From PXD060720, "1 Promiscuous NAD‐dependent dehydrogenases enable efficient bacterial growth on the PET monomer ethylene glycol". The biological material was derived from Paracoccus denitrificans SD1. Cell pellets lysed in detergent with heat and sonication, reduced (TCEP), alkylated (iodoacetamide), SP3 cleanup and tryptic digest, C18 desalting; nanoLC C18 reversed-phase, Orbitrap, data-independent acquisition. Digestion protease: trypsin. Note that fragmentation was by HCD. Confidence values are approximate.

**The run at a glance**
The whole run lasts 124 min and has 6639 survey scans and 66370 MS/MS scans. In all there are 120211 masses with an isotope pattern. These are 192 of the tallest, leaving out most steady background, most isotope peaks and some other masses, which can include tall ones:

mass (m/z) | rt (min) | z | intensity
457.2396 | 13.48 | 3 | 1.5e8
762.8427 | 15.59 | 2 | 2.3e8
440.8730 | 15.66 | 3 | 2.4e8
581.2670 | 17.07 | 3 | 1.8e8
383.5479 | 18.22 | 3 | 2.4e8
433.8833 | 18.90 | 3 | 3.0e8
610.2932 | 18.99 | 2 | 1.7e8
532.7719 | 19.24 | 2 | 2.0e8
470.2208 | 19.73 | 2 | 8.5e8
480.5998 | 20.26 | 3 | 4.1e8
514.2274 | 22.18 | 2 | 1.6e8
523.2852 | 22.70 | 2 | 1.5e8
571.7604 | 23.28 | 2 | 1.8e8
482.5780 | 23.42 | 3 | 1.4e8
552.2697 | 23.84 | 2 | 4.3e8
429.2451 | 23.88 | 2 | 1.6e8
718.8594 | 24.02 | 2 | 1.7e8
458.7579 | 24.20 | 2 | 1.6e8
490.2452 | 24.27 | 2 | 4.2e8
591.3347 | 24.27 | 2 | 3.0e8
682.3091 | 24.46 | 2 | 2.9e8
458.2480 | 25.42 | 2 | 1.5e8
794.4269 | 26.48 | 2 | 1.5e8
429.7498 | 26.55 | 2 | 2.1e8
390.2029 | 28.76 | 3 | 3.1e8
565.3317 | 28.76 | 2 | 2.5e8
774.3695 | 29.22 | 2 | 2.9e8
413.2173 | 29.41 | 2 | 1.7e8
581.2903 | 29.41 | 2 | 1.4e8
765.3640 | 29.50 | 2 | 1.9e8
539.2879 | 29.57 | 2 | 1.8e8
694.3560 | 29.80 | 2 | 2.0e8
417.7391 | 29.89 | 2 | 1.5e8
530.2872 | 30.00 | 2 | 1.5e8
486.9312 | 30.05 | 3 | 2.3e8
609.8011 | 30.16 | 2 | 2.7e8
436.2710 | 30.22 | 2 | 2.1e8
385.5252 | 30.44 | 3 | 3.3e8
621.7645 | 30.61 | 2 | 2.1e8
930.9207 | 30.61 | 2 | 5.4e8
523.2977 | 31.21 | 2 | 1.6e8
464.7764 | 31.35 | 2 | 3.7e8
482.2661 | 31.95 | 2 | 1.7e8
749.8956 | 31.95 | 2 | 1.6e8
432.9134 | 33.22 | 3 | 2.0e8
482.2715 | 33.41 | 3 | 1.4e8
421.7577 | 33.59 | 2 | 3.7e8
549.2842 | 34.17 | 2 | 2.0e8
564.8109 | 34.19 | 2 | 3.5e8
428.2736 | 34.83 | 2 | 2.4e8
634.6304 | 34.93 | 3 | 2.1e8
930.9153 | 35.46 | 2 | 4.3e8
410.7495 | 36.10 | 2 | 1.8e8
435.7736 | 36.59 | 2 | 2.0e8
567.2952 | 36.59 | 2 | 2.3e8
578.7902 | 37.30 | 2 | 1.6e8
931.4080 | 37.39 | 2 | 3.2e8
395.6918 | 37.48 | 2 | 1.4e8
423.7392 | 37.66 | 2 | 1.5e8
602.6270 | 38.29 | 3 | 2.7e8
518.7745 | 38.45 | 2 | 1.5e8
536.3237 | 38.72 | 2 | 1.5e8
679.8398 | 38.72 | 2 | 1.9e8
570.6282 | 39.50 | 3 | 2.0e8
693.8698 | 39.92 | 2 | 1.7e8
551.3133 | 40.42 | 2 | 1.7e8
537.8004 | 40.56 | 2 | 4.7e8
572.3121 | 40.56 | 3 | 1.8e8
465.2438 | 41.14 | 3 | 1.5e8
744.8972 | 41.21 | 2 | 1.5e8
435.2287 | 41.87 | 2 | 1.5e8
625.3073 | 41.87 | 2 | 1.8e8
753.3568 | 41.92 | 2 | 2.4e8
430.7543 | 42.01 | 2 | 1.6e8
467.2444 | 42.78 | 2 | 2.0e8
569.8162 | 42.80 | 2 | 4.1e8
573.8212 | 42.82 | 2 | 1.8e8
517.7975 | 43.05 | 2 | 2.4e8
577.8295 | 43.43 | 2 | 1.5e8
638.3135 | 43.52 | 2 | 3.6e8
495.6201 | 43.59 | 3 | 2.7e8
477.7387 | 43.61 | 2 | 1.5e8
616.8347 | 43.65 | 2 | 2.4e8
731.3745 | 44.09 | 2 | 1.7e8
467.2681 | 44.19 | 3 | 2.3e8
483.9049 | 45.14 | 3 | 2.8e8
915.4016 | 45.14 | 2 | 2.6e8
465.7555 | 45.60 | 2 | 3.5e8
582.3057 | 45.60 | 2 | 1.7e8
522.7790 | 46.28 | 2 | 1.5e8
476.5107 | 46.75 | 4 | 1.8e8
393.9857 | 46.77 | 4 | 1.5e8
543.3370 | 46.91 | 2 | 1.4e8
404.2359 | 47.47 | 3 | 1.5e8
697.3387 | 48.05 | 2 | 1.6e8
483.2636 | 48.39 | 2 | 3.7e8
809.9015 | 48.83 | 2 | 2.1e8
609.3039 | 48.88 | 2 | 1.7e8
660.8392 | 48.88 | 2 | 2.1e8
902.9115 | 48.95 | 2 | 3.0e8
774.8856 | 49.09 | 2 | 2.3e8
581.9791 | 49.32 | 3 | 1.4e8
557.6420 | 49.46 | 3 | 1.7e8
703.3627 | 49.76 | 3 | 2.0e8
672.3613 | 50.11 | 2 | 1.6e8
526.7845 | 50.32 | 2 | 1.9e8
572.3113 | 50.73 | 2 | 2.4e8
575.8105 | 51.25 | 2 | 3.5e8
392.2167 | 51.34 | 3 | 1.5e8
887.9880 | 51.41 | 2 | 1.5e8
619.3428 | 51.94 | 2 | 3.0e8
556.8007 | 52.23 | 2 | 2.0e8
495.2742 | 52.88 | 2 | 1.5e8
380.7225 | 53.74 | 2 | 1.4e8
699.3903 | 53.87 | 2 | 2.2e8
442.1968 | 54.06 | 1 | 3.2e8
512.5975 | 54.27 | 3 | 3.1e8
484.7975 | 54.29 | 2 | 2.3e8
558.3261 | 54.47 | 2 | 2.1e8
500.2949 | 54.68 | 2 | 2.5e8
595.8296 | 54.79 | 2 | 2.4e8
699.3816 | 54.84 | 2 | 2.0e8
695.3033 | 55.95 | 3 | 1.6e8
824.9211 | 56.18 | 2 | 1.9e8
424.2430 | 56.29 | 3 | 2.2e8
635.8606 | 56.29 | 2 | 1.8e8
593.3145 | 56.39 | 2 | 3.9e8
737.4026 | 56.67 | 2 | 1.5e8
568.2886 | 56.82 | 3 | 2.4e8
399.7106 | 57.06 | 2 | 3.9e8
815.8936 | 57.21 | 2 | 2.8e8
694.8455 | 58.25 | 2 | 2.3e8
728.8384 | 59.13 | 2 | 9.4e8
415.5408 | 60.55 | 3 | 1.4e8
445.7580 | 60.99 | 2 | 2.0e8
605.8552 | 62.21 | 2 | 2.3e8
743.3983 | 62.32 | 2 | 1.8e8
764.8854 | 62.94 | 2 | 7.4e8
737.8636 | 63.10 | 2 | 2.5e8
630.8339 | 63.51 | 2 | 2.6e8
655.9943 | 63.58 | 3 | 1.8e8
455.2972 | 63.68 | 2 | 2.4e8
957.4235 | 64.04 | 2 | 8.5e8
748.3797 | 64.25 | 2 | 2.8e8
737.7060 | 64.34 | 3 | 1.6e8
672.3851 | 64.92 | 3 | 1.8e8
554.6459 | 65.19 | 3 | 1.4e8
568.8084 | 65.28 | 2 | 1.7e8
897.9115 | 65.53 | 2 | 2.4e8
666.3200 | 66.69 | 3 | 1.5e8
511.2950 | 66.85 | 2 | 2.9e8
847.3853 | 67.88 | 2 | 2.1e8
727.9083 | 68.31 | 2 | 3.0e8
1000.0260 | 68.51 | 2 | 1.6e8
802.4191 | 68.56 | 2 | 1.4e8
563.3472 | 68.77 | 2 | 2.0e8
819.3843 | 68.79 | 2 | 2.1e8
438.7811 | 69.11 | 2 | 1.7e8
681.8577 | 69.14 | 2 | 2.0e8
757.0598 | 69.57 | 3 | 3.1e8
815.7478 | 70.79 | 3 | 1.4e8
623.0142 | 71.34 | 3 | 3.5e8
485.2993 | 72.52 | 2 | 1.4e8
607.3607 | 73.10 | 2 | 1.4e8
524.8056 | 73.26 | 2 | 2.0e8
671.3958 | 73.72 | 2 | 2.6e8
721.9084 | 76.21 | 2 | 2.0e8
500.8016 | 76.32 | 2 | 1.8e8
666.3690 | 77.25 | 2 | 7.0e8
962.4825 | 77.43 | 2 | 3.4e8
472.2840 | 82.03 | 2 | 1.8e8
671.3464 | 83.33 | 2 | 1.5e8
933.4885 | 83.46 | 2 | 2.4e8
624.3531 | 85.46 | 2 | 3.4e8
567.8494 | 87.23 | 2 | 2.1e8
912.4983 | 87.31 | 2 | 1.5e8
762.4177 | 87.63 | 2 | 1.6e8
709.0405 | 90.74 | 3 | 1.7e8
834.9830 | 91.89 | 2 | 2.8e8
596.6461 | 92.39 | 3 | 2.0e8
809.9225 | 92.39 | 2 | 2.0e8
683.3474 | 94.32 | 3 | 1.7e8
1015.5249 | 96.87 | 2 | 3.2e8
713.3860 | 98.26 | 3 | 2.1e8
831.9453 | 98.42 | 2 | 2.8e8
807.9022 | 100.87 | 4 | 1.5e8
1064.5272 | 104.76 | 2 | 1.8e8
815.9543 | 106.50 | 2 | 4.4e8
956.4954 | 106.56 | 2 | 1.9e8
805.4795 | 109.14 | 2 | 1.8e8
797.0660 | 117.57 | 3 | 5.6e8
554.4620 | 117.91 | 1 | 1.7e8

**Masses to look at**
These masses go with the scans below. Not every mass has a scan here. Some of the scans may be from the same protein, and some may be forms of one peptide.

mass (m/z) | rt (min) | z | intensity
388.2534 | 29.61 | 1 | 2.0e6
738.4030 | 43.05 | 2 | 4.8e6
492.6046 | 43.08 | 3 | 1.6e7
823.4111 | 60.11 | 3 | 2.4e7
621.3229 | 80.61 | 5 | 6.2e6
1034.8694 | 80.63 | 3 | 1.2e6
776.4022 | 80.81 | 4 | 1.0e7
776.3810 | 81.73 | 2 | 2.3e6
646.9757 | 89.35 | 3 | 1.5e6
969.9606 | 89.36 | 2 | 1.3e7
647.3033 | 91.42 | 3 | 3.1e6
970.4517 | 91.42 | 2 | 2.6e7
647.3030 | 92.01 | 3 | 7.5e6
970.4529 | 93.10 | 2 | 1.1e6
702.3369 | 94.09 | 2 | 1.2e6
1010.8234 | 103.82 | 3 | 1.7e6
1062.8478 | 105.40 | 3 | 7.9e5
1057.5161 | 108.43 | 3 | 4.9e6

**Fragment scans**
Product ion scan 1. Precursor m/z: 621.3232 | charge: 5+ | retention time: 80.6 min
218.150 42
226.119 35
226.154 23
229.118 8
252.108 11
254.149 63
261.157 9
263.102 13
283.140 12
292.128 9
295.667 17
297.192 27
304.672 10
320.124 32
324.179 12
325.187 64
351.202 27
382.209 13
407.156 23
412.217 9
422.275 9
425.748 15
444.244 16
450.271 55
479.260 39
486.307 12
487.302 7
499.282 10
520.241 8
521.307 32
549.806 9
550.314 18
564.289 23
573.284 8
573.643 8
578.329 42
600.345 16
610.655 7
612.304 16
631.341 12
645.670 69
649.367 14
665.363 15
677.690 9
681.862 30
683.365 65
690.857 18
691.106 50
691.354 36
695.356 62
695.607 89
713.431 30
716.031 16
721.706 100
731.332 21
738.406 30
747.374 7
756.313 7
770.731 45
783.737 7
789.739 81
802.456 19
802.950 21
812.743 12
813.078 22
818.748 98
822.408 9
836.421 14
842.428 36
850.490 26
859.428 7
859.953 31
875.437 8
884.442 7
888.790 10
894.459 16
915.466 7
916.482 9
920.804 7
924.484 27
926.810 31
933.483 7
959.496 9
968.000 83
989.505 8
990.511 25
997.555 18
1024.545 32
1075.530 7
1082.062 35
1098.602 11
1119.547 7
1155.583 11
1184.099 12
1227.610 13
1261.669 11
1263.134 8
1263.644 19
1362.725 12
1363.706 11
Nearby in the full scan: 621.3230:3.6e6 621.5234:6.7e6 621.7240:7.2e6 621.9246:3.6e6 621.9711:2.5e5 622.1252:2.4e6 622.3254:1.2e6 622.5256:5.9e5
Fragment matches:
mz,ion
218.150,y(2)
444.244,y(4)
600.345,y(5)
713.431,y(6)
850.490,y(7)
425.748,y(7)^2
997.555,y(8)
499.282,y(8)^2
1098.602,y(9)
549.806,y(9)^2
1261.669,y(10)
631.341,y(10)^2
1362.725,y(11)
681.862,y(11)^2
738.406,y(12)^2
802.456,y(13)^2
573.643,y(14)^3
924.484,y(15)^2
968.000,y(16)^2
645.670,y(16)^3
1024.545,y(17)^2
683.365,y(17)^3
1082.062,y(18)^2
721.706,y(18)^3
1155.583,y(19)^2
770.731,y(19)^3
1184.099,y(20)^2
789.739,y(20)^3
1227.610,y(21)^2
818.748,y(21)^3
1263.134,y(22)^2
842.428,y(22)^3
894.459,y(24)^3
926.810,y(25)^3
226.119,b(3)
325.187,b(4)
479.260,b(6)
578.329,b(7)
649.367,b(8)
959.496,y(16)-NH3^2
297.192,a(4)
229.118,internal-DL
254.149,internal-VPG
263.102,internal-FD
292.128,internal-SGF
320.124,internal-GFD
351.202,internal-PVPG
407.156,internal-SGFD
412.217,internal-PGVAS
450.271,internal-PVPGV
521.307,internal-PVPGVA
1263.644,y(22)^2 iso1
Best hit: GAPVPGVASGFDLSEDKLTYTFHLRPEAK (99%)
Protein: Extracellular solute-binding protein, family 5 (Pden_1328, A1B1N9)

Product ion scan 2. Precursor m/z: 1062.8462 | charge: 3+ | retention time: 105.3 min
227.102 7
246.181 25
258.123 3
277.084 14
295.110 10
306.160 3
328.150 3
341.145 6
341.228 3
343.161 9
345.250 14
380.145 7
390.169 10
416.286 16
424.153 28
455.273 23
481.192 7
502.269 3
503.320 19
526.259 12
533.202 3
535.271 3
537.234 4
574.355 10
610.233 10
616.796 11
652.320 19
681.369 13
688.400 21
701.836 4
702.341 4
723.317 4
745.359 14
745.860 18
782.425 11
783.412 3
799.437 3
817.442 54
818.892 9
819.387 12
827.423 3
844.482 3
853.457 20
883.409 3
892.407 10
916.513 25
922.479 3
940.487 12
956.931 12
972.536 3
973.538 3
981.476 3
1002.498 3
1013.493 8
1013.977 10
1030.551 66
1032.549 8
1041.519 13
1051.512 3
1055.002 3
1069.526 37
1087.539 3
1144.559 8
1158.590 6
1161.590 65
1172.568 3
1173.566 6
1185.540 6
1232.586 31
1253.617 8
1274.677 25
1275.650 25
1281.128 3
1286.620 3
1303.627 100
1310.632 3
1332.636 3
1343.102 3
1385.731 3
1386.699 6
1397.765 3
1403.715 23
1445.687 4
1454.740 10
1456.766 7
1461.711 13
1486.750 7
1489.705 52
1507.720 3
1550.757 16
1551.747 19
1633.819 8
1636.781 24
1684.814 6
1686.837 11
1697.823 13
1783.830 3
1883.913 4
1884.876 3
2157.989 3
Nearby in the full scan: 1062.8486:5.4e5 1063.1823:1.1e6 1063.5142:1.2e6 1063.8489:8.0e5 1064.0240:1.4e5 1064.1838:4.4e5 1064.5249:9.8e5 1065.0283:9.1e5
Fragment matches:
mz,ion
246.181,y(2)
345.250,y(3)
416.286,y(4)
503.320,y(5)
574.355,y(6)
688.400,y(7)
817.442,y(8)
916.513,y(9)
1030.551,y(10)
1161.590,y(11)
1274.677,y(12)
1403.715,y(13)
1550.757,y(14)
1697.823,y(15)
1883.913,y(16)
341.228,b(3)
455.273,b(4)
681.369,b(6)
782.425,b(7)
853.457,b(8)
940.487,b(9)
1069.526,b(10)
535.271,b(10)^2
1232.586,b(11)
616.796,b(11)^2
1303.627,b(12)
652.320,b(12)^2
1489.705,b(13)
745.359,b(13)^2
1636.781,b(14)
818.892,b(14)^2
1783.830,b(15)
892.407,b(15)^2
956.931,b(16)^2
1185.540,b(20)^2
799.437,y(8)-H2O
1144.559,y(11)-NH3
1386.699,y(13)-NH3
1486.750,y(14)-CH4SO
1633.819,y(15)-CH4SO
922.479,b(9)-H2O
1051.512,b(10)-H2O
526.259,b(10)-H2O^2
1286.620,b(12)-NH3
883.409,b(15)-H2O^2
1461.711,a(13)
1041.519,precursor-CH4SO^3
227.102,internal-PE
258.123,internal-AW
277.084,internal-M[Oxidation]E
295.110,internal-FM[Oxidation]
328.150,internal-PET
341.145,internal-NPE
343.161,internal-NVE
380.145,internal-SEY
390.169,internal-M[Oxidation]EL
424.153,internal-FM[Oxidation]E
481.192,internal-WFM[Oxidation]
610.233,internal-WFM[Oxidation]E
745.860,b(13)^2 iso1
819.387,b(14)^2 iso1
1551.747,y(14) iso1
Best hit: RLANPETASEYAWFM[Oxidation]ELMNVENASAVVK (99%)
Protein: Extracellular solute-binding protein, family 5 (Pden_1328, A1B1N9)

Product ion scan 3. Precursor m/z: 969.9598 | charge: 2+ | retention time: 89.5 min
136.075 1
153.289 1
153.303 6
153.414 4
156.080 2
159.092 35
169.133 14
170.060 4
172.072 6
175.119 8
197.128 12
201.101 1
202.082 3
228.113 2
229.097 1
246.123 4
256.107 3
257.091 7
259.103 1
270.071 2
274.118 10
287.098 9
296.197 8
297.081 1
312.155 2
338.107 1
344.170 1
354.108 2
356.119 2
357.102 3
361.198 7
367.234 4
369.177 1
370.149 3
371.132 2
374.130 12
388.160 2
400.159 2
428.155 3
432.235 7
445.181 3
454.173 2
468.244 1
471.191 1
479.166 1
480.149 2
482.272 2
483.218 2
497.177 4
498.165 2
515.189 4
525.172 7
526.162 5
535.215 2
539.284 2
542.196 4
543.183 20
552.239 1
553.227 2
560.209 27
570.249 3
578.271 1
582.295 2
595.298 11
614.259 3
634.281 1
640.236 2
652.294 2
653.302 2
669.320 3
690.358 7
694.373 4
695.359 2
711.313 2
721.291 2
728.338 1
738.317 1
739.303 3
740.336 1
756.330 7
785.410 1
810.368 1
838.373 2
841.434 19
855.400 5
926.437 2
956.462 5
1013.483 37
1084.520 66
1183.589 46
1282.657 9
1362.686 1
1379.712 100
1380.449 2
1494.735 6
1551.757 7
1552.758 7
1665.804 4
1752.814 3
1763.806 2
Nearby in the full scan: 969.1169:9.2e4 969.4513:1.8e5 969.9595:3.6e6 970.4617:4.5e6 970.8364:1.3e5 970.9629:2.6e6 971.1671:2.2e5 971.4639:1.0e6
Fragment matches:
mz,ion
175.119,y(1)
361.198,y(2)
432.235,y(3)
595.298,y(4)
694.373,y(5)
841.434,y(6)
956.462,y(7)
1013.483,y(8)
1084.520,y(9)
1183.589,y(10)
1282.657,y(11)
1379.712,y(12)
690.358,y(12)^2
1494.735,y(13)
1551.757,y(14)
1665.804,y(15)
274.118,b(2)
388.160,b(3)
445.181,b(4)
560.209,b(5)
756.330,b(7)
855.400,b(8)
926.437,b(9)
344.170,y(2)-NH3
578.271,y(4)-NH3
1362.686,y(12)-NH3
256.107,b(2)-H2O
370.149,b(3)-H2O
371.132,b(3)-NH3
428.155,b(4)-NH3
542.196,b(5)-H2O
543.183,b(5)-NH3
640.236,b(6)-NH3
738.317,b(7)-H2O
739.303,b(7)-NH3
838.373,b(8)-NH3
246.123,a(2)
728.338,a(7)
169.133,internal-PV-CO
172.072,internal-NG
197.128,internal-PV
202.082,internal-SN
259.103,internal-SNG
287.098,internal-NGD
296.197,internal-PVV
312.155,internal-DPV
367.234,internal-PVVA
369.177,internal-GDPV
374.130,internal-SNGD
539.284,internal-PVVAGD
136.075,immonium Y
159.092,immonium W
1552.758,y(14) iso1
Best hit: WSNGDPVVAGDFVYAWR (99%)
Protein: Extracellular solute-binding protein, family 5 (Pden_1328, A1B1N9)

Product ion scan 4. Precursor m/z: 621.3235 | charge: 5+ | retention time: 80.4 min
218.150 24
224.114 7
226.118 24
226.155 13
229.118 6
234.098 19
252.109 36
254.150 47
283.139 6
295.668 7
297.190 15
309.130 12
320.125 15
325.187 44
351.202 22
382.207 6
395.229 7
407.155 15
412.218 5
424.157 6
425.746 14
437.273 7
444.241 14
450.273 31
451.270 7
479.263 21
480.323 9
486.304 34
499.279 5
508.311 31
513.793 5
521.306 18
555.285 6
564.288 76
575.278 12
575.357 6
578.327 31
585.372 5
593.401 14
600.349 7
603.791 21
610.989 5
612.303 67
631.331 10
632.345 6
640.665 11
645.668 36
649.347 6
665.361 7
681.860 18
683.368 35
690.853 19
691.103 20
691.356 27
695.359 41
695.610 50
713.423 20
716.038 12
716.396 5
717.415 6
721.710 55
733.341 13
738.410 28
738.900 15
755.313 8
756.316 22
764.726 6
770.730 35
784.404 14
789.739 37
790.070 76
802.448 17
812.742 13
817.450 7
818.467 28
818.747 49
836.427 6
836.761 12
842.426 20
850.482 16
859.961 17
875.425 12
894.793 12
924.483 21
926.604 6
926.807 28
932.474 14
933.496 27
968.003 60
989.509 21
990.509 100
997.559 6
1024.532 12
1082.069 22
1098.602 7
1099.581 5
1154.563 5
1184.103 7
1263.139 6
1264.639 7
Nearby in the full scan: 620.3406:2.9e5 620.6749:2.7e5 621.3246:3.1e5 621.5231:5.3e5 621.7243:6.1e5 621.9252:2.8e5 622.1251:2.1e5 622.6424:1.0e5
Same precursor as scan 1 and at about the same time. Shared peaks include scan 1's y(18)^3, y(19)^3, y(20)^2, y(20)^3, y(21)^3, y(22)^2, y(22)^3 and y(25)^3.
Fragment matches:
mz,ion
218.150,y(2)
444.241,y(4)
600.349,y(5)
713.423,y(6)
850.482,y(7)
425.746,y(7)^2
997.559,y(8)
499.279,y(8)^2
1098.602,y(9)
631.331,y(10)^2
681.860,y(11)^2
738.410,y(12)^2
802.448,y(13)^2
859.961,y(14)^2
924.483,y(15)^2
968.003,y(16)^2
645.668,y(16)^3
1024.532,y(17)^2
683.368,y(17)^3
1082.069,y(18)^2
721.710,y(18)^3
770.730,y(19)^3
1184.103,y(20)^2
789.739,y(20)^3
818.747,y(21)^3
1263.139,y(22)^2
842.426,y(22)^3
926.807,y(25)^3
226.118,b(3)
325.187,b(4)
479.263,b(6)
578.327,b(7)
297.190,a(4)
254.150,internal-VPG
320.125,internal-GFD
351.202,internal-PVPG
407.155,internal-SGFD
412.218,internal-PGVAS
450.273,internal-PVPGV
521.306,internal-PVPGVA
790.070,y(20)^3 iso1
Best hit: GAPVPGVASGFDLSEDKLTYTFHLRPEAK (99%)
Protein: Extracellular solute-binding protein, family 5 (Pden_1328, A1B1N9)

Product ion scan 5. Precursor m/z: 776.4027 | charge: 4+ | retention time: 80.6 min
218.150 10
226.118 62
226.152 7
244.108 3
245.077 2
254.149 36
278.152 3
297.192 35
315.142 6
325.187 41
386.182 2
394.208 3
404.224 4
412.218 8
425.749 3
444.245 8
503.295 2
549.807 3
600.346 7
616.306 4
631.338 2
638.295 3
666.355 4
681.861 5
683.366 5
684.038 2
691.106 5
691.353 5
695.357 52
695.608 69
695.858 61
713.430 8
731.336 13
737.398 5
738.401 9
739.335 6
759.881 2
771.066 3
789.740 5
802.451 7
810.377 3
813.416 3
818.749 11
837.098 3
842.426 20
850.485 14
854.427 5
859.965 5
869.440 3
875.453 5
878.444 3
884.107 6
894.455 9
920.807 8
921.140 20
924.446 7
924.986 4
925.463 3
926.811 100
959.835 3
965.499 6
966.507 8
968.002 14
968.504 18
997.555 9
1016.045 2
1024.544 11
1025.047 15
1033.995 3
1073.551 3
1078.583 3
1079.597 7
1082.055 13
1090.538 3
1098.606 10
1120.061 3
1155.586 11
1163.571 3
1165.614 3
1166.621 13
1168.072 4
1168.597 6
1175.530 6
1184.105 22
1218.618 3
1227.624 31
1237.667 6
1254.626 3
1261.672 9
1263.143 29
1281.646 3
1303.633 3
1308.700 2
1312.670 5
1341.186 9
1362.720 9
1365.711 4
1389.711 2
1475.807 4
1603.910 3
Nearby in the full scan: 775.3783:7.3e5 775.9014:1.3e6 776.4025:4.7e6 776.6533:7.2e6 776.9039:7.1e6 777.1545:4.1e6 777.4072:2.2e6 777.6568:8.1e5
The same neutral mass as scan 4, at another charge and at about the same time. The peaks in common include that scan's y(17)^3, y(18)^2, y(20)^2, y(20)^3, y(21)^3, y(22)^2, y(22)^3 and y(25)^3.
Fragment matches:
mz,ion
218.150,y(2)
444.245,y(4)
600.346,y(5)
713.430,y(6)
850.485,y(7)
425.749,y(7)^2
997.555,y(8)
1098.606,y(9)
549.807,y(9)^2
1261.672,y(10)
631.338,y(10)^2
1362.720,y(11)
681.861,y(11)^2
1475.807,y(12)
738.401,y(12)^2
1603.910,y(13)
802.451,y(13)^2
859.965,y(14)^2
968.002,y(16)^2
1024.544,y(17)^2
683.366,y(17)^3
1082.055,y(18)^2
1155.586,y(19)^2
1184.105,y(20)^2
789.740,y(20)^3
1227.624,y(21)^2
818.749,y(21)^3
1263.143,y(22)^2
842.426,y(22)^3
1312.670,y(23)^2
875.453,y(23)^3
1341.186,y(24)^2
894.455,y(24)^3
1389.711,y(25)^2
926.811,y(25)^3
959.835,y(26)^3
226.118,b(3)
325.187,b(4)
1168.597,b(13)
1073.551,y(18)-NH3^2
1218.618,y(21)-H2O^2
1254.626,y(22)-NH3^2
404.224,b(5)-H2O
297.192,a(4)
245.077,internal-ED
254.149,internal-VPG
412.218,internal-PGVAS
968.504,y(16)^2 iso1
1025.047,y(17)^2 iso1
Best hit: GAPVPGVASGFDLSEDKLTYTFHLRPEAK (99%)
Protein: Extracellular solute-binding protein, family 5 (Pden_1328, A1B1N9)
Probably co-isolated: WGAASLDLAYVATGR/2 at m/z 775.90, with b(2) 244.108, b(3) 315.142, b(4) 386.182, y(5) 503.295, y(6) 666.355, y(7) 737.398, y(9) 965.499, y(10) 1078.583, y(11) 1165.614

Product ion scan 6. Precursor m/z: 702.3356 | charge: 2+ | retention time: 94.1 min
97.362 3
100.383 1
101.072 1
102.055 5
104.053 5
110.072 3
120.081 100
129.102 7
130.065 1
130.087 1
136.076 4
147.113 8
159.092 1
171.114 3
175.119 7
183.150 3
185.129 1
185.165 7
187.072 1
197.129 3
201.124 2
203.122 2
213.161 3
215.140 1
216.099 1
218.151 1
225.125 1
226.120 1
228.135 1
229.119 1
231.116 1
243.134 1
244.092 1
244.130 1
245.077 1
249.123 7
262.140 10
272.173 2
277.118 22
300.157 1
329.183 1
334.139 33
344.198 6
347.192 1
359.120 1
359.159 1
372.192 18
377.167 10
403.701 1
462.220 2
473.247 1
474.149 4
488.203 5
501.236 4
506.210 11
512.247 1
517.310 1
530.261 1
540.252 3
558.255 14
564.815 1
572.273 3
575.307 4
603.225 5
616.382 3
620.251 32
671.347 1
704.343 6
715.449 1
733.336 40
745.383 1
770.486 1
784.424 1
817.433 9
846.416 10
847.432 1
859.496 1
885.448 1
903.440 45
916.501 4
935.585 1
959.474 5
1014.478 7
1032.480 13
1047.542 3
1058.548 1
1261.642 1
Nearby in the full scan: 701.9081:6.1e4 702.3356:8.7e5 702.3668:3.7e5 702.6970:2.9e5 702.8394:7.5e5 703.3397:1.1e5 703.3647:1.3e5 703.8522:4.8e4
Fragment matches:
mz,ion
147.113,y(1)
262.140,y(2)
377.167,y(3)
506.210,y(4)
620.251,y(5)
733.336,y(6)
846.416,y(7)
903.440,y(8)
1032.480,y(9)
225.125,b(2)
372.192,b(3)
501.236,b(4)
558.255,b(5)
671.347,b(6)
784.424,b(7)
129.102,y(1)-H2O
130.087,y(1)-NH3
244.130,y(2)-H2O
359.159,y(3)-H2O
488.203,y(4)-H2O
603.225,y(5)-NH3
1014.478,y(9)-H2O
540.252,b(5)-H2O
197.129,a(2)
344.198,a(3)
530.261,a(5)
171.114,internal-GL
187.072,internal-EG
216.099,internal-NE-CO
228.135,internal-LN
244.092,internal-NE
245.077,internal-ED
249.123,internal-FE-CO
277.118,internal-FE
300.157,internal-EGL
334.139,internal-FEG
359.120,internal-NED
474.149,internal-NEDD
101.072,immonium Q
102.055,immonium E
120.081,immonium F
Best hit: [Gln->pyro-Glu]-QLFEGLLNEDDK (99%)
Protein: Extracellular solute-binding protein, family 5 (Pden_1328, A1B1N9)

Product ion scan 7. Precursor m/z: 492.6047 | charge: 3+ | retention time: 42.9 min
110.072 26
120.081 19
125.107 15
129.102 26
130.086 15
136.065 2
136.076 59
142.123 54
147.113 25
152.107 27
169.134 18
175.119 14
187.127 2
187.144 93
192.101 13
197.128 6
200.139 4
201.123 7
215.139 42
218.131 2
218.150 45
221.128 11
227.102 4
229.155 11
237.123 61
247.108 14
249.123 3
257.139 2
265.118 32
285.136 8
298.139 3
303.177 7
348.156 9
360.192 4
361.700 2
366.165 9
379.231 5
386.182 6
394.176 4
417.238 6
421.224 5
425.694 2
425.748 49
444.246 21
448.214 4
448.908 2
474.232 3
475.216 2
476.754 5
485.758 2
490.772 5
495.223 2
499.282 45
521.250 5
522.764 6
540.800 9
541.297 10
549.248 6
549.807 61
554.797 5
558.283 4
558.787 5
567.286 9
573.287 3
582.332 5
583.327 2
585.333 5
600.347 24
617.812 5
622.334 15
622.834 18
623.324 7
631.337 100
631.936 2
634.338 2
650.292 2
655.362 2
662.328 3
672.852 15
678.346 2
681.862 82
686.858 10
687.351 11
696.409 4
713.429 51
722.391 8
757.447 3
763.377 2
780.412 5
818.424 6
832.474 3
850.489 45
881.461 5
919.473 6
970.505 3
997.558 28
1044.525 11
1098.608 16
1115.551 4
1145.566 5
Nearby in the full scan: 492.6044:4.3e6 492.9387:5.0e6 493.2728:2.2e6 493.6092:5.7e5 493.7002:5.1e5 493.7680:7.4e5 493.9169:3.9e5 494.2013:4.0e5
Against scan 1, the neutral mass is about 1626.79 Da lighter. Recurring here: scan 1's y(7), y(7)^2, y(8), y(8)^2, y(9), y(9)^2, y(10)^2 and y(11)^2.
Fragment matches:
mz,ion
147.113,y(1)
218.150,y(2)
444.246,y(4)
600.347,y(5)
713.429,y(6)
850.489,y(7)
425.748,y(7)^2
997.558,y(8)
499.282,y(8)^2
1098.608,y(9)
549.807,y(9)^2
631.337,y(10)^2
681.862,y(11)^2
215.139,b(2)
763.377,b(6)
129.102,y(1)-H2O
130.086,y(1)-NH3
200.139,y(2)-H2O
201.123,y(2)-NH3
582.332,y(5)-H2O
696.409,y(6)-NH3
832.474,y(7)-H2O
417.238,y(7)-NH3^2
490.772,y(8)-NH3^2
540.800,y(9)-H2O^2
541.297,y(9)-NH3^2
622.334,y(10)-H2O^2
672.852,y(11)-H2O^2
197.128,b(2)-H2O
360.192,b(3)-H2O
187.144,a(2)
221.128,internal-TF-CO
227.102,internal-PE
237.123,internal-TY-CO
247.108,internal-TY-H2O
249.123,internal-TF
257.139,internal-FH-CO
265.118,internal-TY
285.136,internal-FH
298.139,internal-PEA
348.156,internal-TYT-H2O
366.165,internal-TYT
386.182,internal-TFH
549.248,internal-YTFH
110.072,immonium H
120.081,immonium F
136.076,immonium Y
622.834,y(10)-H2O^2 iso1
Best hit: LTYTFHLRPEAK (99%)
Protein: Extracellular solute-binding protein, family 5 (Pden_1328, A1B1N9)

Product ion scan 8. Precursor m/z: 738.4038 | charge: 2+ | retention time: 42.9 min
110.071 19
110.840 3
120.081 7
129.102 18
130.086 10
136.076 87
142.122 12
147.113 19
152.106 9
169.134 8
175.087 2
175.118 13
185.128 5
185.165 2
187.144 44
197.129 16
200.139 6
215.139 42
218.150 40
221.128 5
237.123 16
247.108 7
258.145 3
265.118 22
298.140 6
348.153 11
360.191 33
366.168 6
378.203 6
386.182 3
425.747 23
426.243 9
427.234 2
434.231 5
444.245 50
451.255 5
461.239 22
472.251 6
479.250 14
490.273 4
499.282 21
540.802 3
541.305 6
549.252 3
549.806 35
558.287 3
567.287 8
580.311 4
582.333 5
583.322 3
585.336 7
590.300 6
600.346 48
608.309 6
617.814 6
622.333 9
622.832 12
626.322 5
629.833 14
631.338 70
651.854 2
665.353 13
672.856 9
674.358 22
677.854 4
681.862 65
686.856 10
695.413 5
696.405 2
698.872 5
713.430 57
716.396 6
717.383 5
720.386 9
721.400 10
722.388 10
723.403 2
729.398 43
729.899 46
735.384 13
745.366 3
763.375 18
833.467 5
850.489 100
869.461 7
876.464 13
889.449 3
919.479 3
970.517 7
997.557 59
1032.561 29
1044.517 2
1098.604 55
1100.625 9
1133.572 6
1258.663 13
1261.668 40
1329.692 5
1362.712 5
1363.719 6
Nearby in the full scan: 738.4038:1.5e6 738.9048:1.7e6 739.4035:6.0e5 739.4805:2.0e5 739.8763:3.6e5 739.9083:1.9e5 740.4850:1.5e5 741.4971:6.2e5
Same neutral mass as scan 7, in a different charge state and at about the same time. Shared peaks include that scan's y(7), y(7)^2, y(8), y(8)^2, y(9), y(9)^2, y(10)^2 and y(11)^2.
Fragment matches:
mz,ion
147.113,y(1)
218.150,y(2)
444.245,y(4)
600.346,y(5)
713.430,y(6)
850.489,y(7)
425.747,y(7)^2
997.557,y(8)
499.282,y(8)^2
1098.604,y(9)
549.806,y(9)^2
1261.668,y(10)
631.338,y(10)^2
1362.712,y(11)
681.862,y(11)^2
215.139,b(2)
378.203,b(3)
479.250,b(4)
626.322,b(5)
763.375,b(6)
876.464,b(7)
1032.561,b(8)
1258.663,b(10)
629.833,b(10)^2
1329.692,b(11)
665.353,b(11)^2
129.102,y(1)-H2O
130.086,y(1)-NH3
200.139,y(2)-H2O
582.333,y(5)-H2O
583.322,y(5)-NH3
695.413,y(6)-H2O
696.405,y(6)-NH3
833.467,y(7)-NH3
490.273,y(8)-H2O^2
540.802,y(9)-H2O^2
622.333,y(10)-H2O^2
672.856,y(11)-H2O^2
197.129,b(2)-H2O
360.191,b(3)-H2O
461.239,b(4)-H2O
608.309,b(5)-H2O
745.366,b(6)-H2O
187.144,a(2)
451.255,a(4)
735.384,a(6)
729.398,precursor-H2O^2
237.123,internal-TY-CO
247.108,internal-TY-H2O
265.118,internal-TY
298.140,internal-PEA
348.153,internal-TYT-H2O
366.168,internal-TYT
386.182,internal-TFH
110.071,immonium H
120.081,immonium F
136.076,immonium Y
622.832,y(10)-H2O^2 iso1
729.899,precursor-H2O^2 iso1
1363.719,y(11) iso1
Best hit: LTYTFHLRPEAK (99%)
Protein: Extracellular solute-binding protein, family 5 (Pden_1328, A1B1N9)

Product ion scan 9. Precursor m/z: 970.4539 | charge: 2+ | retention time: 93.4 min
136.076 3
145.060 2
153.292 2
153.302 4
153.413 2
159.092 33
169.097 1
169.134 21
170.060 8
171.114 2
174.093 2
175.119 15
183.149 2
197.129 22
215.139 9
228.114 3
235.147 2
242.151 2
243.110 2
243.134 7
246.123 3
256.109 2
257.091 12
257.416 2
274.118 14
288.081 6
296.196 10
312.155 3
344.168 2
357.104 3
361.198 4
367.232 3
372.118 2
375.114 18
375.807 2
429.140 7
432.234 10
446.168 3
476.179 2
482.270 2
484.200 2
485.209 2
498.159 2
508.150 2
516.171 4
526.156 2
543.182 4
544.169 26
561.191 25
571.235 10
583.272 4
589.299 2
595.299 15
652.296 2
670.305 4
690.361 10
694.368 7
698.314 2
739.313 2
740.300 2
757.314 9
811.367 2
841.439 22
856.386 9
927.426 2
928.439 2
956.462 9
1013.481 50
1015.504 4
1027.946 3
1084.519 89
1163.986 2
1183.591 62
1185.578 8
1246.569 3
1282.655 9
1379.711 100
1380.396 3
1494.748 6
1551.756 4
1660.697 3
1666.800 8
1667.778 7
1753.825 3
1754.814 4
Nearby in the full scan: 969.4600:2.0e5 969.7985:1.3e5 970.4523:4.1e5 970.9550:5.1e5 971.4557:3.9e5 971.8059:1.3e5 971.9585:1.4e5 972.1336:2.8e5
Relative to scan 3, this peptide measures about 0.99 Da heavier. Shared peaks include that scan's y(8), y(9), y(10), y(11), y(12), y(12)^2, y(13) and y(14). Moved by the same mass: that scan's b(4) to 446.168, b(5) to 561.191, b(7) to 757.314, b(8) to 856.386, b(9) to 927.426.
Fragment matches:
mz,ion
175.119,y(1)
361.198,y(2)
432.234,y(3)
595.299,y(4)
694.368,y(5)
841.439,y(6)
956.462,y(7)
1013.481,y(8)
1084.519,y(9)
1183.591,y(10)
1282.655,y(11)
1379.711,y(12)
690.361,y(12)^2
1494.748,y(13)
1551.756,y(14)
1666.800,y(15)
1753.825,y(16)
274.118,b(2)
446.168,b(4)
561.191,b(5)
757.314,b(7)
856.386,b(8)
927.426,b(9)
344.168,y(2)-NH3
256.109,b(2)-H2O
372.118,b(3)-NH3
429.140,b(4)-NH3
543.182,b(5)-H2O
544.169,b(5)-NH3
739.313,b(7)-H2O
740.300,b(7)-NH3
246.123,a(2)
169.134,internal-PV-CO
171.114,internal-VA
197.129,internal-PV
288.081,internal-N[Deamidated]GD
296.196,internal-PVV
312.155,internal-DPV
367.232,internal-PVVA
375.114,internal-SN[Deamidated]GD
136.076,immonium Y
159.092,immonium W
1754.814,y(16) iso1
Best hit: WSN[Deamidated]GDPVVAGDFVYAWR (99%)
Protein: Extracellular solute-binding protein, family 5 (Pden_1328, A1B1N9)

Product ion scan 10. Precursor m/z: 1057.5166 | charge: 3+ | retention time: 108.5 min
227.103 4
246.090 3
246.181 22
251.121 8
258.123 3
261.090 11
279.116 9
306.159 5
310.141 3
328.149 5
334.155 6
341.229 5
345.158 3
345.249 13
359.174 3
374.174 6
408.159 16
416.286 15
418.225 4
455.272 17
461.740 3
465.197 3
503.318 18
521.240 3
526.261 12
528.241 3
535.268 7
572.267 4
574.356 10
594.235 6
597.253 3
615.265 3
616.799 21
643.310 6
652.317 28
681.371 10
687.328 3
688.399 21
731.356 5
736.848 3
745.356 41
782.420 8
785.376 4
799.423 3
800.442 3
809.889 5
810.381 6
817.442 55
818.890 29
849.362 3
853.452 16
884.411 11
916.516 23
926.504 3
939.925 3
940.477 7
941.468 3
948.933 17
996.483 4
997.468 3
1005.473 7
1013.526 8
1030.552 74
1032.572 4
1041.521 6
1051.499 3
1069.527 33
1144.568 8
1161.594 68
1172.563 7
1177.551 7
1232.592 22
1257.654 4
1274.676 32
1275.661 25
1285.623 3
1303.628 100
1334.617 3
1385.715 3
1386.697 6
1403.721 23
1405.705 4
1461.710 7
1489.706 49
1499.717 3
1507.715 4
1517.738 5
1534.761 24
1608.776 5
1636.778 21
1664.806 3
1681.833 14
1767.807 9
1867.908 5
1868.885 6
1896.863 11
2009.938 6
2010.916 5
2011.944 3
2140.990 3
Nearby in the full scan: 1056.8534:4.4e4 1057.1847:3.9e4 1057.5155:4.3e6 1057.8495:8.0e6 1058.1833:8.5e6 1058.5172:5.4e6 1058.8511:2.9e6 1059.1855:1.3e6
Compared with scan 2, this peptide measures about 15.99 Da lighter. The peaks in common include scan 2's y(6), y(7), y(8), y(9), y(10), y(11), y(12) and y(13). Moved by the same mass, divided by the ion's charge: that scan's b(15) to 1767.807, b(15)^2 to 884.411, b(16)^2 to 948.933, b(20)^2 to 1177.551, y(14) to 1534.761.
Fragment matches:
mz,ion
246.181,y(2)
345.249,y(3)
416.286,y(4)
503.318,y(5)
574.356,y(6)
688.399,y(7)
817.442,y(8)
916.516,y(9)
1030.552,y(10)
1161.594,y(11)
1274.676,y(12)
1403.721,y(13)
1534.761,y(14)
1681.833,y(15)
1867.908,y(16)
1051.499,y(18)^2
1507.715,y(27)^2
341.229,b(3)
455.272,b(4)
681.371,b(6)
782.420,b(7)
853.452,b(8)
940.477,b(9)
1069.527,b(10)
535.268,b(10)^2
1232.592,b(11)
616.799,b(11)^2
1303.628,b(12)
652.317,b(12)^2
1489.706,b(13)
745.356,b(13)^2
1636.778,b(14)
818.890,b(14)^2
1767.807,b(15)
884.411,b(15)^2
1896.863,b(16)
948.933,b(16)^2
2009.938,b(17)
1005.473,b(17)^2
2140.990,b(18)
1177.551,b(20)^2
1334.617,b(23)^2
799.423,y(8)-H2O
1013.526,y(10)-NH3
1144.568,y(11)-NH3
1257.654,y(12)-NH3
1385.715,y(13)-H2O
1386.697,y(13)-NH3
1517.738,y(14)-NH3
1664.806,y(15)-NH3
418.225,b(8)-H2O^2
461.740,b(9)-H2O^2
526.261,b(10)-H2O^2
1285.623,b(12)-H2O
643.310,b(12)-H2O^2
736.848,b(13)-NH3^2
809.889,b(14)-H2O^2
810.381,b(14)-NH3^2
939.925,b(16)-H2O^2
1461.710,a(13)
1608.776,a(14)
227.103,internal-PE
246.090,internal-MN
251.121,internal-FM-CO
258.123,internal-AW
261.090,internal-ME
279.116,internal-FM
306.159,internal-WF-CO
310.141,internal-PET-H2O
328.149,internal-PET
334.155,internal-WF
345.158,internal-MNV
359.174,internal-LMN
374.174,internal-MEL
408.159,internal-FME
465.197,internal-WFM
521.240,internal-FMEL
594.235,internal-WFME
615.265,internal-PETASE
Best hit: RLANPETASEYAWFMELMNVENASAVVK (99%)
Protein: Extracellular solute-binding protein, family 5 (Pden_1328, A1B1N9)

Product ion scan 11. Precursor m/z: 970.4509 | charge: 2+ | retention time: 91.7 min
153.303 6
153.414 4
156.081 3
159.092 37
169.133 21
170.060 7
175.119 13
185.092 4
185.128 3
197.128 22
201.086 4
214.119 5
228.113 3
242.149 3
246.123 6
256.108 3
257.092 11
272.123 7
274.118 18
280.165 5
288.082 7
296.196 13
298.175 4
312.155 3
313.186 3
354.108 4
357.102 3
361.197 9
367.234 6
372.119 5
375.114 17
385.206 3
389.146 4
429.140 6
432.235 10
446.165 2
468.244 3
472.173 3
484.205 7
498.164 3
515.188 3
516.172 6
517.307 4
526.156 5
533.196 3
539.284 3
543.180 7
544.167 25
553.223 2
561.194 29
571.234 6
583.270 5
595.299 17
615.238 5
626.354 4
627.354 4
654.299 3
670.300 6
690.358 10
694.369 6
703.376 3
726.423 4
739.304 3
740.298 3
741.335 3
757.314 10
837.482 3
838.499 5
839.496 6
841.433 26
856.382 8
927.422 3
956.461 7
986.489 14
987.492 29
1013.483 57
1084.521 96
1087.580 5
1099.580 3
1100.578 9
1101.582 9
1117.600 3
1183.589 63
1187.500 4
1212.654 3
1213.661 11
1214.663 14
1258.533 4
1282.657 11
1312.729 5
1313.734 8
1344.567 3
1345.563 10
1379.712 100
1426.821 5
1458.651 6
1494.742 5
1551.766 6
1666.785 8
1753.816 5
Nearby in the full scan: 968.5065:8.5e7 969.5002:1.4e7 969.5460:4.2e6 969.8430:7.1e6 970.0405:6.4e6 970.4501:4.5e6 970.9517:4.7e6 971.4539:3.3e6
The same precursor as scan 9, but 2 min earlier. Recurring here: that scan's y(10), y(11), y(12), y(12)^2, y(13), y(14), y(15) and y(16).
Fragment matches:
mz,ion
175.119,y(1)
361.197,y(2)
432.235,y(3)
595.299,y(4)
694.369,y(5)
841.433,y(6)
956.461,y(7)
1013.483,y(8)
1084.521,y(9)
1183.589,y(10)
1282.657,y(11)
1379.712,y(12)
690.358,y(12)^2
1494.742,y(13)
1551.766,y(14)
1666.785,y(15)
1753.816,y(16)
274.118,b(2)
389.146,b(3)
446.165,b(4)
561.194,b(5)
757.314,b(7)
856.382,b(8)
927.422,b(9)
256.108,b(2)-H2O
372.119,b(3)-NH3
429.140,b(4)-NH3
543.180,b(5)-H2O
544.167,b(5)-NH3
739.304,b(7)-H2O
246.123,a(2)
533.196,a(5)
169.133,internal-PV-CO
197.128,internal-PV
288.082,internal-N[Deamidated]GD
296.196,internal-PVV
312.155,internal-DPV
367.234,internal-PVVA
375.114,internal-SN[Deamidated]GD
539.284,internal-PVVAGD
159.092,immonium W
Best hit: WSN[Deamidated]GDPVVAGDFVYAWR (99%)
Protein: Extracellular solute-binding protein, family 5 (Pden_1328, A1B1N9)

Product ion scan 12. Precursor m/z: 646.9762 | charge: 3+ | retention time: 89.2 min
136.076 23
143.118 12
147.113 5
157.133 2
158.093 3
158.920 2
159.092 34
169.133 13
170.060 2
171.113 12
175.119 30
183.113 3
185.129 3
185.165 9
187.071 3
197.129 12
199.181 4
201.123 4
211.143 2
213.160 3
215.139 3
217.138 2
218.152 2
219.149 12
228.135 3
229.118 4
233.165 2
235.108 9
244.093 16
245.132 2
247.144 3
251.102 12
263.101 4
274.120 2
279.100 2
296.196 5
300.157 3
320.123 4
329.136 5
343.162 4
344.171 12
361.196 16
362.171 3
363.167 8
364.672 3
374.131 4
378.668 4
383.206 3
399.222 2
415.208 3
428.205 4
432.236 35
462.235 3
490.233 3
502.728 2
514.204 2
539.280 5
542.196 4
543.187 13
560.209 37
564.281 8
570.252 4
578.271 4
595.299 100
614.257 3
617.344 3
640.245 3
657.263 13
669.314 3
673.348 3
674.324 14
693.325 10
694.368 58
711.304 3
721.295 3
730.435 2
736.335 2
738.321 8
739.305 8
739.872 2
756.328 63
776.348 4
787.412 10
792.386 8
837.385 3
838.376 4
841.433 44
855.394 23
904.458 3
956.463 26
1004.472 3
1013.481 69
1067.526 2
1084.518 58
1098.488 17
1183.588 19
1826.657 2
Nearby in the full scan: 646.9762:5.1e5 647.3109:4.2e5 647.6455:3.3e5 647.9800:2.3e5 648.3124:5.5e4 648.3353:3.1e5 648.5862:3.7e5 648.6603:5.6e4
The same neutral mass as scan 3, at another charge and at about the same time. Recurring here: that scan's y(3), y(4), y(5), y(6), y(7), y(8), y(9) and y(10).
Fragment matches:
mz,ion
175.119,y(1)
361.196,y(2)
432.236,y(3)
595.299,y(4)
694.368,y(5)
841.433,y(6)
956.463,y(7)
1013.481,y(8)
1084.518,y(9)
1183.588,y(10)
274.120,b(2)
560.209,b(5)
657.263,b(6)
756.328,b(7)
855.394,b(8)
1098.488,b(11)
158.093,y(1)-NH3
344.171,y(2)-NH3
415.208,y(3)-NH3
578.271,y(4)-NH3
542.196,b(5)-H2O
543.187,b(5)-NH3
640.245,b(6)-NH3
738.321,b(7)-H2O
739.305,b(7)-NH3
837.385,b(8)-H2O
838.376,b(8)-NH3
143.118,internal-VA-CO
169.133,internal-PV-CO
171.113,internal-VA
197.129,internal-PV
219.149,internal-FV-CO
228.135,internal-VAG
235.108,internal-YA
244.093,internal-AGD
247.144,internal-FV
263.101,internal-DF
296.196,internal-PVV
320.123,internal-GDF
343.162,internal-VAGD
362.171,internal-DFV
374.131,internal-SNGD
539.280,internal-PVVAGD
136.076,immonium Y
159.092,immonium W
Best hit: WSNGDPVVAGDFVYAWR (99%)
Protein: Extracellular solute-binding protein, family 5 (Pden_1328, A1B1N9)

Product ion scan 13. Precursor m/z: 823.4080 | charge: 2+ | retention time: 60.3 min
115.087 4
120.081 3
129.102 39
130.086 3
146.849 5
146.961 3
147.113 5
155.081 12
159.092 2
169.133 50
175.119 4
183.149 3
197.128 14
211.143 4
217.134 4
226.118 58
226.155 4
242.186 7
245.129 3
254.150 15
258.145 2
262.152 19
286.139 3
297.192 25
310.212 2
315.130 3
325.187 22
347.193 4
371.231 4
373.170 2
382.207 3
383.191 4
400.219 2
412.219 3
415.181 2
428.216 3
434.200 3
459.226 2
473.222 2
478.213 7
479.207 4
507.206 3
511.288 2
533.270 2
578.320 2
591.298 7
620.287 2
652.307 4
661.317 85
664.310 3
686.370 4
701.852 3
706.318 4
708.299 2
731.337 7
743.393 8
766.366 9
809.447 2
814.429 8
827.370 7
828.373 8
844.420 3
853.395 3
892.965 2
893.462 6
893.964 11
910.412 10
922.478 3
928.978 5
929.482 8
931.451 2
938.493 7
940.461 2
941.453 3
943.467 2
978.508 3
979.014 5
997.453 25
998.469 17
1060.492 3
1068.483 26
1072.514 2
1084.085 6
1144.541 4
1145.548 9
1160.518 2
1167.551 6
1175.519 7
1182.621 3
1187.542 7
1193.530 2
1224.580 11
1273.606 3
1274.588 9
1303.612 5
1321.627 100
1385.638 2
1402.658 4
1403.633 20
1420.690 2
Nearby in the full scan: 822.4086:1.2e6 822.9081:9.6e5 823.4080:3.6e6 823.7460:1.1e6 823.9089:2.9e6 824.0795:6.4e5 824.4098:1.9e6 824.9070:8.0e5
Relative to scan 5, this peptide measures about 1456.78 Da lighter. Recurring here: that scan's b(3) and b(4). Shifted by that mass, divided by the ion's charge: scan 5's y(25)^2 to 661.317 (y(13)^2 here).
Fragment matches:
mz,ion
147.113,y(1)
478.213,y(4)
591.298,y(5)
706.318,y(6)
853.395,y(7)
910.412,y(8)
997.453,y(9)
1068.483,y(10)
1167.551,y(11)
1224.580,y(12)
1321.627,y(13)
661.317,y(13)^2
1420.690,y(14)
226.118,b(3)
325.187,b(4)
129.102,y(1)-H2O
130.086,y(1)-NH3
373.170,y(3)-H2O
1303.612,y(13)-H2O
652.307,y(13)-H2O^2
701.852,y(14)-H2O^2
922.478,b(11)-H2O
297.192,a(4)
155.081,internal-PG
169.133,internal-PV-CO
197.128,internal-PV
254.150,internal-VPG
258.145,internal-VAS
412.219,internal-PGVAS
120.081,immonium F
Best hit: GAPVPGVASGFDLSEDK (98%)
Protein: Extracellular solute-binding protein, family 5 (Pden_1328, A1B1N9)
Probably co-isolated: GGEALKPGVEPFVDEEAGPEIAEK/3 at m/z 823.41, with b(4) 315.130, y(3) 347.193, b(5) 428.216, y(6) 686.370, y(7) 743.393, b(9) 809.447, y(8) 814.429, b(10) 938.493, y(9) 943.467, y(10) 1072.514, b(12) 1182.621, y(11) 1187.542

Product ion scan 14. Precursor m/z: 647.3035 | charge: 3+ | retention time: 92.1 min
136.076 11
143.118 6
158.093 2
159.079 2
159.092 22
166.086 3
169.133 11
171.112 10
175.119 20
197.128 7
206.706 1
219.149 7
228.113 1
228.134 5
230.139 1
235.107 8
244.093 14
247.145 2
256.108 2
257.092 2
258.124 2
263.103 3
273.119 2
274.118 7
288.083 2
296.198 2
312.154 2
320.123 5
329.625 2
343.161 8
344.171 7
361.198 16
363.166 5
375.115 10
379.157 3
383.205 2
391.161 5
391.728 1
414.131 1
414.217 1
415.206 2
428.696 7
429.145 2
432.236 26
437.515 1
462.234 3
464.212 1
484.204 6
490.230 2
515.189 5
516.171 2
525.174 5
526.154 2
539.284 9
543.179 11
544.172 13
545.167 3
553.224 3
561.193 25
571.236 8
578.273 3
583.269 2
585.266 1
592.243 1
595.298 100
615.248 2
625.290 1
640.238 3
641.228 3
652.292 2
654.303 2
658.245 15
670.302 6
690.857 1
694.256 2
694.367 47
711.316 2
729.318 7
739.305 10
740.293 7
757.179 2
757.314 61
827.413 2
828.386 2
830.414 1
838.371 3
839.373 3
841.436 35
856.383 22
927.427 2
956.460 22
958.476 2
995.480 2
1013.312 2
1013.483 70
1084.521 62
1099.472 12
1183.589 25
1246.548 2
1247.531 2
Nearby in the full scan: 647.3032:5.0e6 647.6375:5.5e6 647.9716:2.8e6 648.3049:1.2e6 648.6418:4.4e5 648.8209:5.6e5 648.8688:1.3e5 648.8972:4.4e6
The same neutral mass as scan 11, at another charge and at about the same time. Shared peaks include that scan's y(3), y(4), y(5), y(6), y(7), y(8), y(9) and y(10).
Fragment matches:
mz,ion
175.119,y(1)
361.198,y(2)
432.236,y(3)
595.298,y(4)
694.367,y(5)
841.436,y(6)
956.460,y(7)
1013.483,y(8)
1084.521,y(9)
1183.589,y(10)
274.118,b(2)
561.193,b(5)
658.245,b(6)
757.314,b(7)
856.383,b(8)
927.427,b(9)
1099.472,b(11)
1246.548,b(12)
158.093,y(1)-NH3
344.171,y(2)-NH3
415.206,y(3)-NH3
578.273,y(4)-NH3
995.480,y(8)-H2O
256.108,b(2)-H2O
429.145,b(4)-NH3
543.179,b(5)-H2O
544.172,b(5)-NH3
640.238,b(6)-H2O
739.305,b(7)-H2O
740.293,b(7)-NH3
838.371,b(8)-H2O
729.318,a(7)
828.386,a(8)
143.118,internal-VA-CO
169.133,internal-PV-CO
171.112,internal-VA
197.128,internal-PV
219.149,internal-FV-CO
228.134,internal-VAG
235.107,internal-YA
244.093,internal-AGD
247.145,internal-FV
258.124,internal-AW
263.103,internal-DF
288.083,internal-N[Deamidated]GD
296.198,internal-PVV
312.154,internal-DPV
320.123,internal-GDF
343.161,internal-VAGD
375.115,internal-SN[Deamidated]GD
391.161,internal-AGDF
539.284,internal-PVVAGD
136.076,immonium Y
159.092,immonium W
839.373,b(8)-H2O iso1
Best hit: WSN[Deamidated]GDPVVAGDFVYAWR (95%)
Protein: Extracellular solute-binding protein, family 5 (Pden_1328, A1B1N9)

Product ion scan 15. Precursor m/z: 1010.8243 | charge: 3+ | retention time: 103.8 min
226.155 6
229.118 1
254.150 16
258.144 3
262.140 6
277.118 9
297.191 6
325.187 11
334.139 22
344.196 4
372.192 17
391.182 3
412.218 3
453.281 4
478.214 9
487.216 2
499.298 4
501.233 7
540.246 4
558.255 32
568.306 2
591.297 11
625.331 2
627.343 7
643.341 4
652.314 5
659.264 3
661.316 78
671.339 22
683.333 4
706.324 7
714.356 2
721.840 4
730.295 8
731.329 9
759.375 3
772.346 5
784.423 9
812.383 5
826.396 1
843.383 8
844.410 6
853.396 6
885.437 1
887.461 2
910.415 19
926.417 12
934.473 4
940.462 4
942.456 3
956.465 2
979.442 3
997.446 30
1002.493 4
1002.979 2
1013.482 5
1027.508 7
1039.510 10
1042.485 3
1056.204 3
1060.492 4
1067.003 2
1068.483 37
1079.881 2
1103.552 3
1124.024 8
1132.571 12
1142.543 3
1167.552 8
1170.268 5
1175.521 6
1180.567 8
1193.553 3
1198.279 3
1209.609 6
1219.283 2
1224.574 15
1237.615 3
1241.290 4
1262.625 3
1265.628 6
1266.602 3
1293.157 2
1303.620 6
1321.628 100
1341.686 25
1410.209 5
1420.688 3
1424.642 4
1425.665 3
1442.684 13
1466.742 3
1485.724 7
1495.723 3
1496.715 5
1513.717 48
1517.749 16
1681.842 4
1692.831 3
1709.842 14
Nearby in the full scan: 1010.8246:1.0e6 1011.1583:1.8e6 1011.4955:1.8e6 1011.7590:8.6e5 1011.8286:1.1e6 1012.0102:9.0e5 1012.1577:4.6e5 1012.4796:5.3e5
Against scan 6, the neutral mass is about 1626.79 Da heavier. Shared peaks include scan 6's b(3), b(4), b(5), b(6), b(7) and y(2).
Fragment matches:
mz,ion
262.140,y(2)
391.182,y(3)
478.214,y(4)
591.297,y(5)
706.324,y(6)
853.396,y(7)
910.415,y(8)
997.446,y(9)
1068.483,y(10)
1167.552,y(11)
1224.574,y(12)
1321.628,y(13)
661.316,y(13)^2
1420.688,y(14)
1517.749,y(15)
759.375,y(15)^2
887.461,y(18)^2
1067.003,y(21)^2
1124.024,y(22)^2
1180.567,y(23)^2
1265.628,y(25)^2
372.192,b(3)
501.233,b(4)
558.255,b(5)
671.339,b(6)
784.423,b(7)
1027.508,b(9)
1142.543,b(10)
1442.684,b(13)
721.840,b(13)^2
1513.717,b(14)
1709.842,b(16)
979.442,y(9)-H2O
1303.620,y(13)-H2O
652.314,y(13)-H2O^2
540.246,b(5)-H2O
1425.665,b(13)-NH3
344.196,a(3)
643.341,a(6)
1485.724,a(14)
1681.842,a(16)
229.118,internal-DL
254.150,internal-VPG
258.144,internal-VAS
277.118,internal-FE
325.187,internal-GAPV
334.139,internal-FEG
412.218,internal-PGVAS
Best hit: [Gln->pyro-Glu]-QLFEGLLNEDDKGAPVPGVASGFDLSEDK (99%)
Protein: Extracellular solute-binding protein, family 5 (Pden_1328, A1B1N9)

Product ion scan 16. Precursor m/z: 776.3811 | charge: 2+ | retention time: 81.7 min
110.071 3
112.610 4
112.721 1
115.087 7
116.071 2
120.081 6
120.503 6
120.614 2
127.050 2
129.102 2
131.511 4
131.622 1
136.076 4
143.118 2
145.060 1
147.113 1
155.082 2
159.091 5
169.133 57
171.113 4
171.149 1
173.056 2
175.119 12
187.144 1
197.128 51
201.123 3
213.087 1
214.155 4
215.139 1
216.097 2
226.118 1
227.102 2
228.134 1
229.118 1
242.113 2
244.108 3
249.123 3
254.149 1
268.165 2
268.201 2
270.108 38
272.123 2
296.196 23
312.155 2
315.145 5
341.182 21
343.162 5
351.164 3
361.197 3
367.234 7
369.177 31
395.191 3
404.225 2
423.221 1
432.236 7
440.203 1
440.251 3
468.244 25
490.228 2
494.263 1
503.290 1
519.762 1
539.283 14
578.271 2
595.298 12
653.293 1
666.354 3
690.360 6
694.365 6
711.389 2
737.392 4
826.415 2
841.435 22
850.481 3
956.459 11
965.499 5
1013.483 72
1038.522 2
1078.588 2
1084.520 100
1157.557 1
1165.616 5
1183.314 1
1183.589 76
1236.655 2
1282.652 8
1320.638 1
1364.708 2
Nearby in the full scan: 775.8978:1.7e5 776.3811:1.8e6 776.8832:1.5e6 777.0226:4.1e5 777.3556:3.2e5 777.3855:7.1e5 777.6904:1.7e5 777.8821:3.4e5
Against scan 3, this peptide measures about 387.16 Da lighter. The peaks in common include that scan's y(5), y(6), y(7), y(8), y(9), y(10), y(11) and y(12)^2. Shifted by that mass: scan 3's b(5) to 173.056 (b(2) here), b(7) to 369.177 (b(4) here), b(8) to 468.244 (b(5) here), b(9) to 539.283 (b(6) here).
Fragment matches:
mz,ion
175.119,y(1)
361.197,y(2)
432.236,y(3)
595.298,y(4)
694.365,y(5)
841.435,y(6)
956.459,y(7)
1013.483,y(8)
1084.520,y(9)
1183.589,y(10)
1282.652,y(11)
690.360,y(12)^2
173.056,b(2)
270.108,b(3)
369.177,b(4)
468.244,b(5)
539.283,b(6)
578.271,y(4)-NH3
351.164,b(4)-H2O
145.060,a(2)
242.113,a(3)
341.182,a(4)
440.251,a(5)
143.118,internal-VA-CO
169.133,internal-PV-CO
171.113,internal-VA
197.128,internal-PV
213.087,internal-DP
228.134,internal-VAG
296.196,internal-PVV
312.155,internal-DPV
343.162,internal-VAGD
367.234,internal-PVVA
120.081,immonium F
136.076,immonium Y
159.091,immonium W
Best hit: GDPVVAGDFVYAWR (99%)
Protein: Extracellular solute-binding protein, family 5 (Pden_1328, A1B1N9)

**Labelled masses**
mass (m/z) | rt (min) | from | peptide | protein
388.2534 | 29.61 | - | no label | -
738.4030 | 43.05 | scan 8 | LTYTFHLRPEAK | Extracellular solute-binding protein, family 5 (A1B1N9)
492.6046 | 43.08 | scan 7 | LTYTFHLRPEAK | Extracellular solute-binding protein, family 5 (A1B1N9)
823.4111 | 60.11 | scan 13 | GAPVPGVASGFDLSEDK | Extracellular solute-binding protein, family 5 (A1B1N9)
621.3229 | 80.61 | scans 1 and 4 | GAPVPGVASGFDLSEDKLTYTFHLRPEAK | Extracellular solute-binding protein, family 5 (A1B1N9)
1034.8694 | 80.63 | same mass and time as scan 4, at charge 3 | GAPVPGVASGFDLSEDKLTYTFHLRPEAK | Extracellular solute-binding protein, family 5 (A1B1N9)
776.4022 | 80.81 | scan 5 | GAPVPGVASGFDLSEDKLTYTFHLRPEAK | Extracellular solute-binding protein, family 5 (A1B1N9)
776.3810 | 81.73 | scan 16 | GDPVVAGDFVYAWR | Extracellular solute-binding protein, family 5 (A1B1N9)
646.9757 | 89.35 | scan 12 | WSNGDPVVAGDFVYAWR | Extracellular solute-binding protein, family 5 (A1B1N9)
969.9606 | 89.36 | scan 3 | WSNGDPVVAGDFVYAWR | Extracellular solute-binding protein, family 5 (A1B1N9)
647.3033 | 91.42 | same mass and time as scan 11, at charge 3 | WSN[Deamidated]GDPVVAGDFVYAWR | Extracellular solute-binding protein, family 5 (A1B1N9)
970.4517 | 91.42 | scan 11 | WSN[Deamidated]GDPVVAGDFVYAWR | Extracellular solute-binding protein, family 5 (A1B1N9)
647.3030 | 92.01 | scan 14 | WSN[Deamidated]GDPVVAGDFVYAWR | Extracellular solute-binding protein, family 5 (A1B1N9)
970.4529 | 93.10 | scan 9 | WSN[Deamidated]GDPVVAGDFVYAWR | Extracellular solute-binding protein, family 5 (A1B1N9)
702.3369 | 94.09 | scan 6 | [Gln->pyro-Glu]-QLFEGLLNEDDK | Extracellular solute-binding protein, family 5 (A1B1N9)
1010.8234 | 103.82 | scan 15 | [Gln->pyro-Glu]-QLFEGLLNEDDKGAPVPGVASGFDLSEDK | Extracellular solute-binding protein, family 5 (A1B1N9)
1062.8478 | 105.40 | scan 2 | RLANPETASEYAWFM[Oxidation]ELMNVENASAVVK | Extracellular solute-binding protein, family 5 (A1B1N9)
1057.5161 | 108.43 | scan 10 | RLANPETASEYAWFMELMNVENASAVVK | Extracellular solute-binding protein, family 5 (A1B1N9)

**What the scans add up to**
- Scans 1, 2, 3, 4, 5, 6, 7, 8, 9, 10, 11, 12, 13, 14, 15 and 16: 8 peptides of Extracellular solute-binding protein, family 5 (Pden_1328, A1B1N9). These scans cover residues 62-147 of its 534 residues.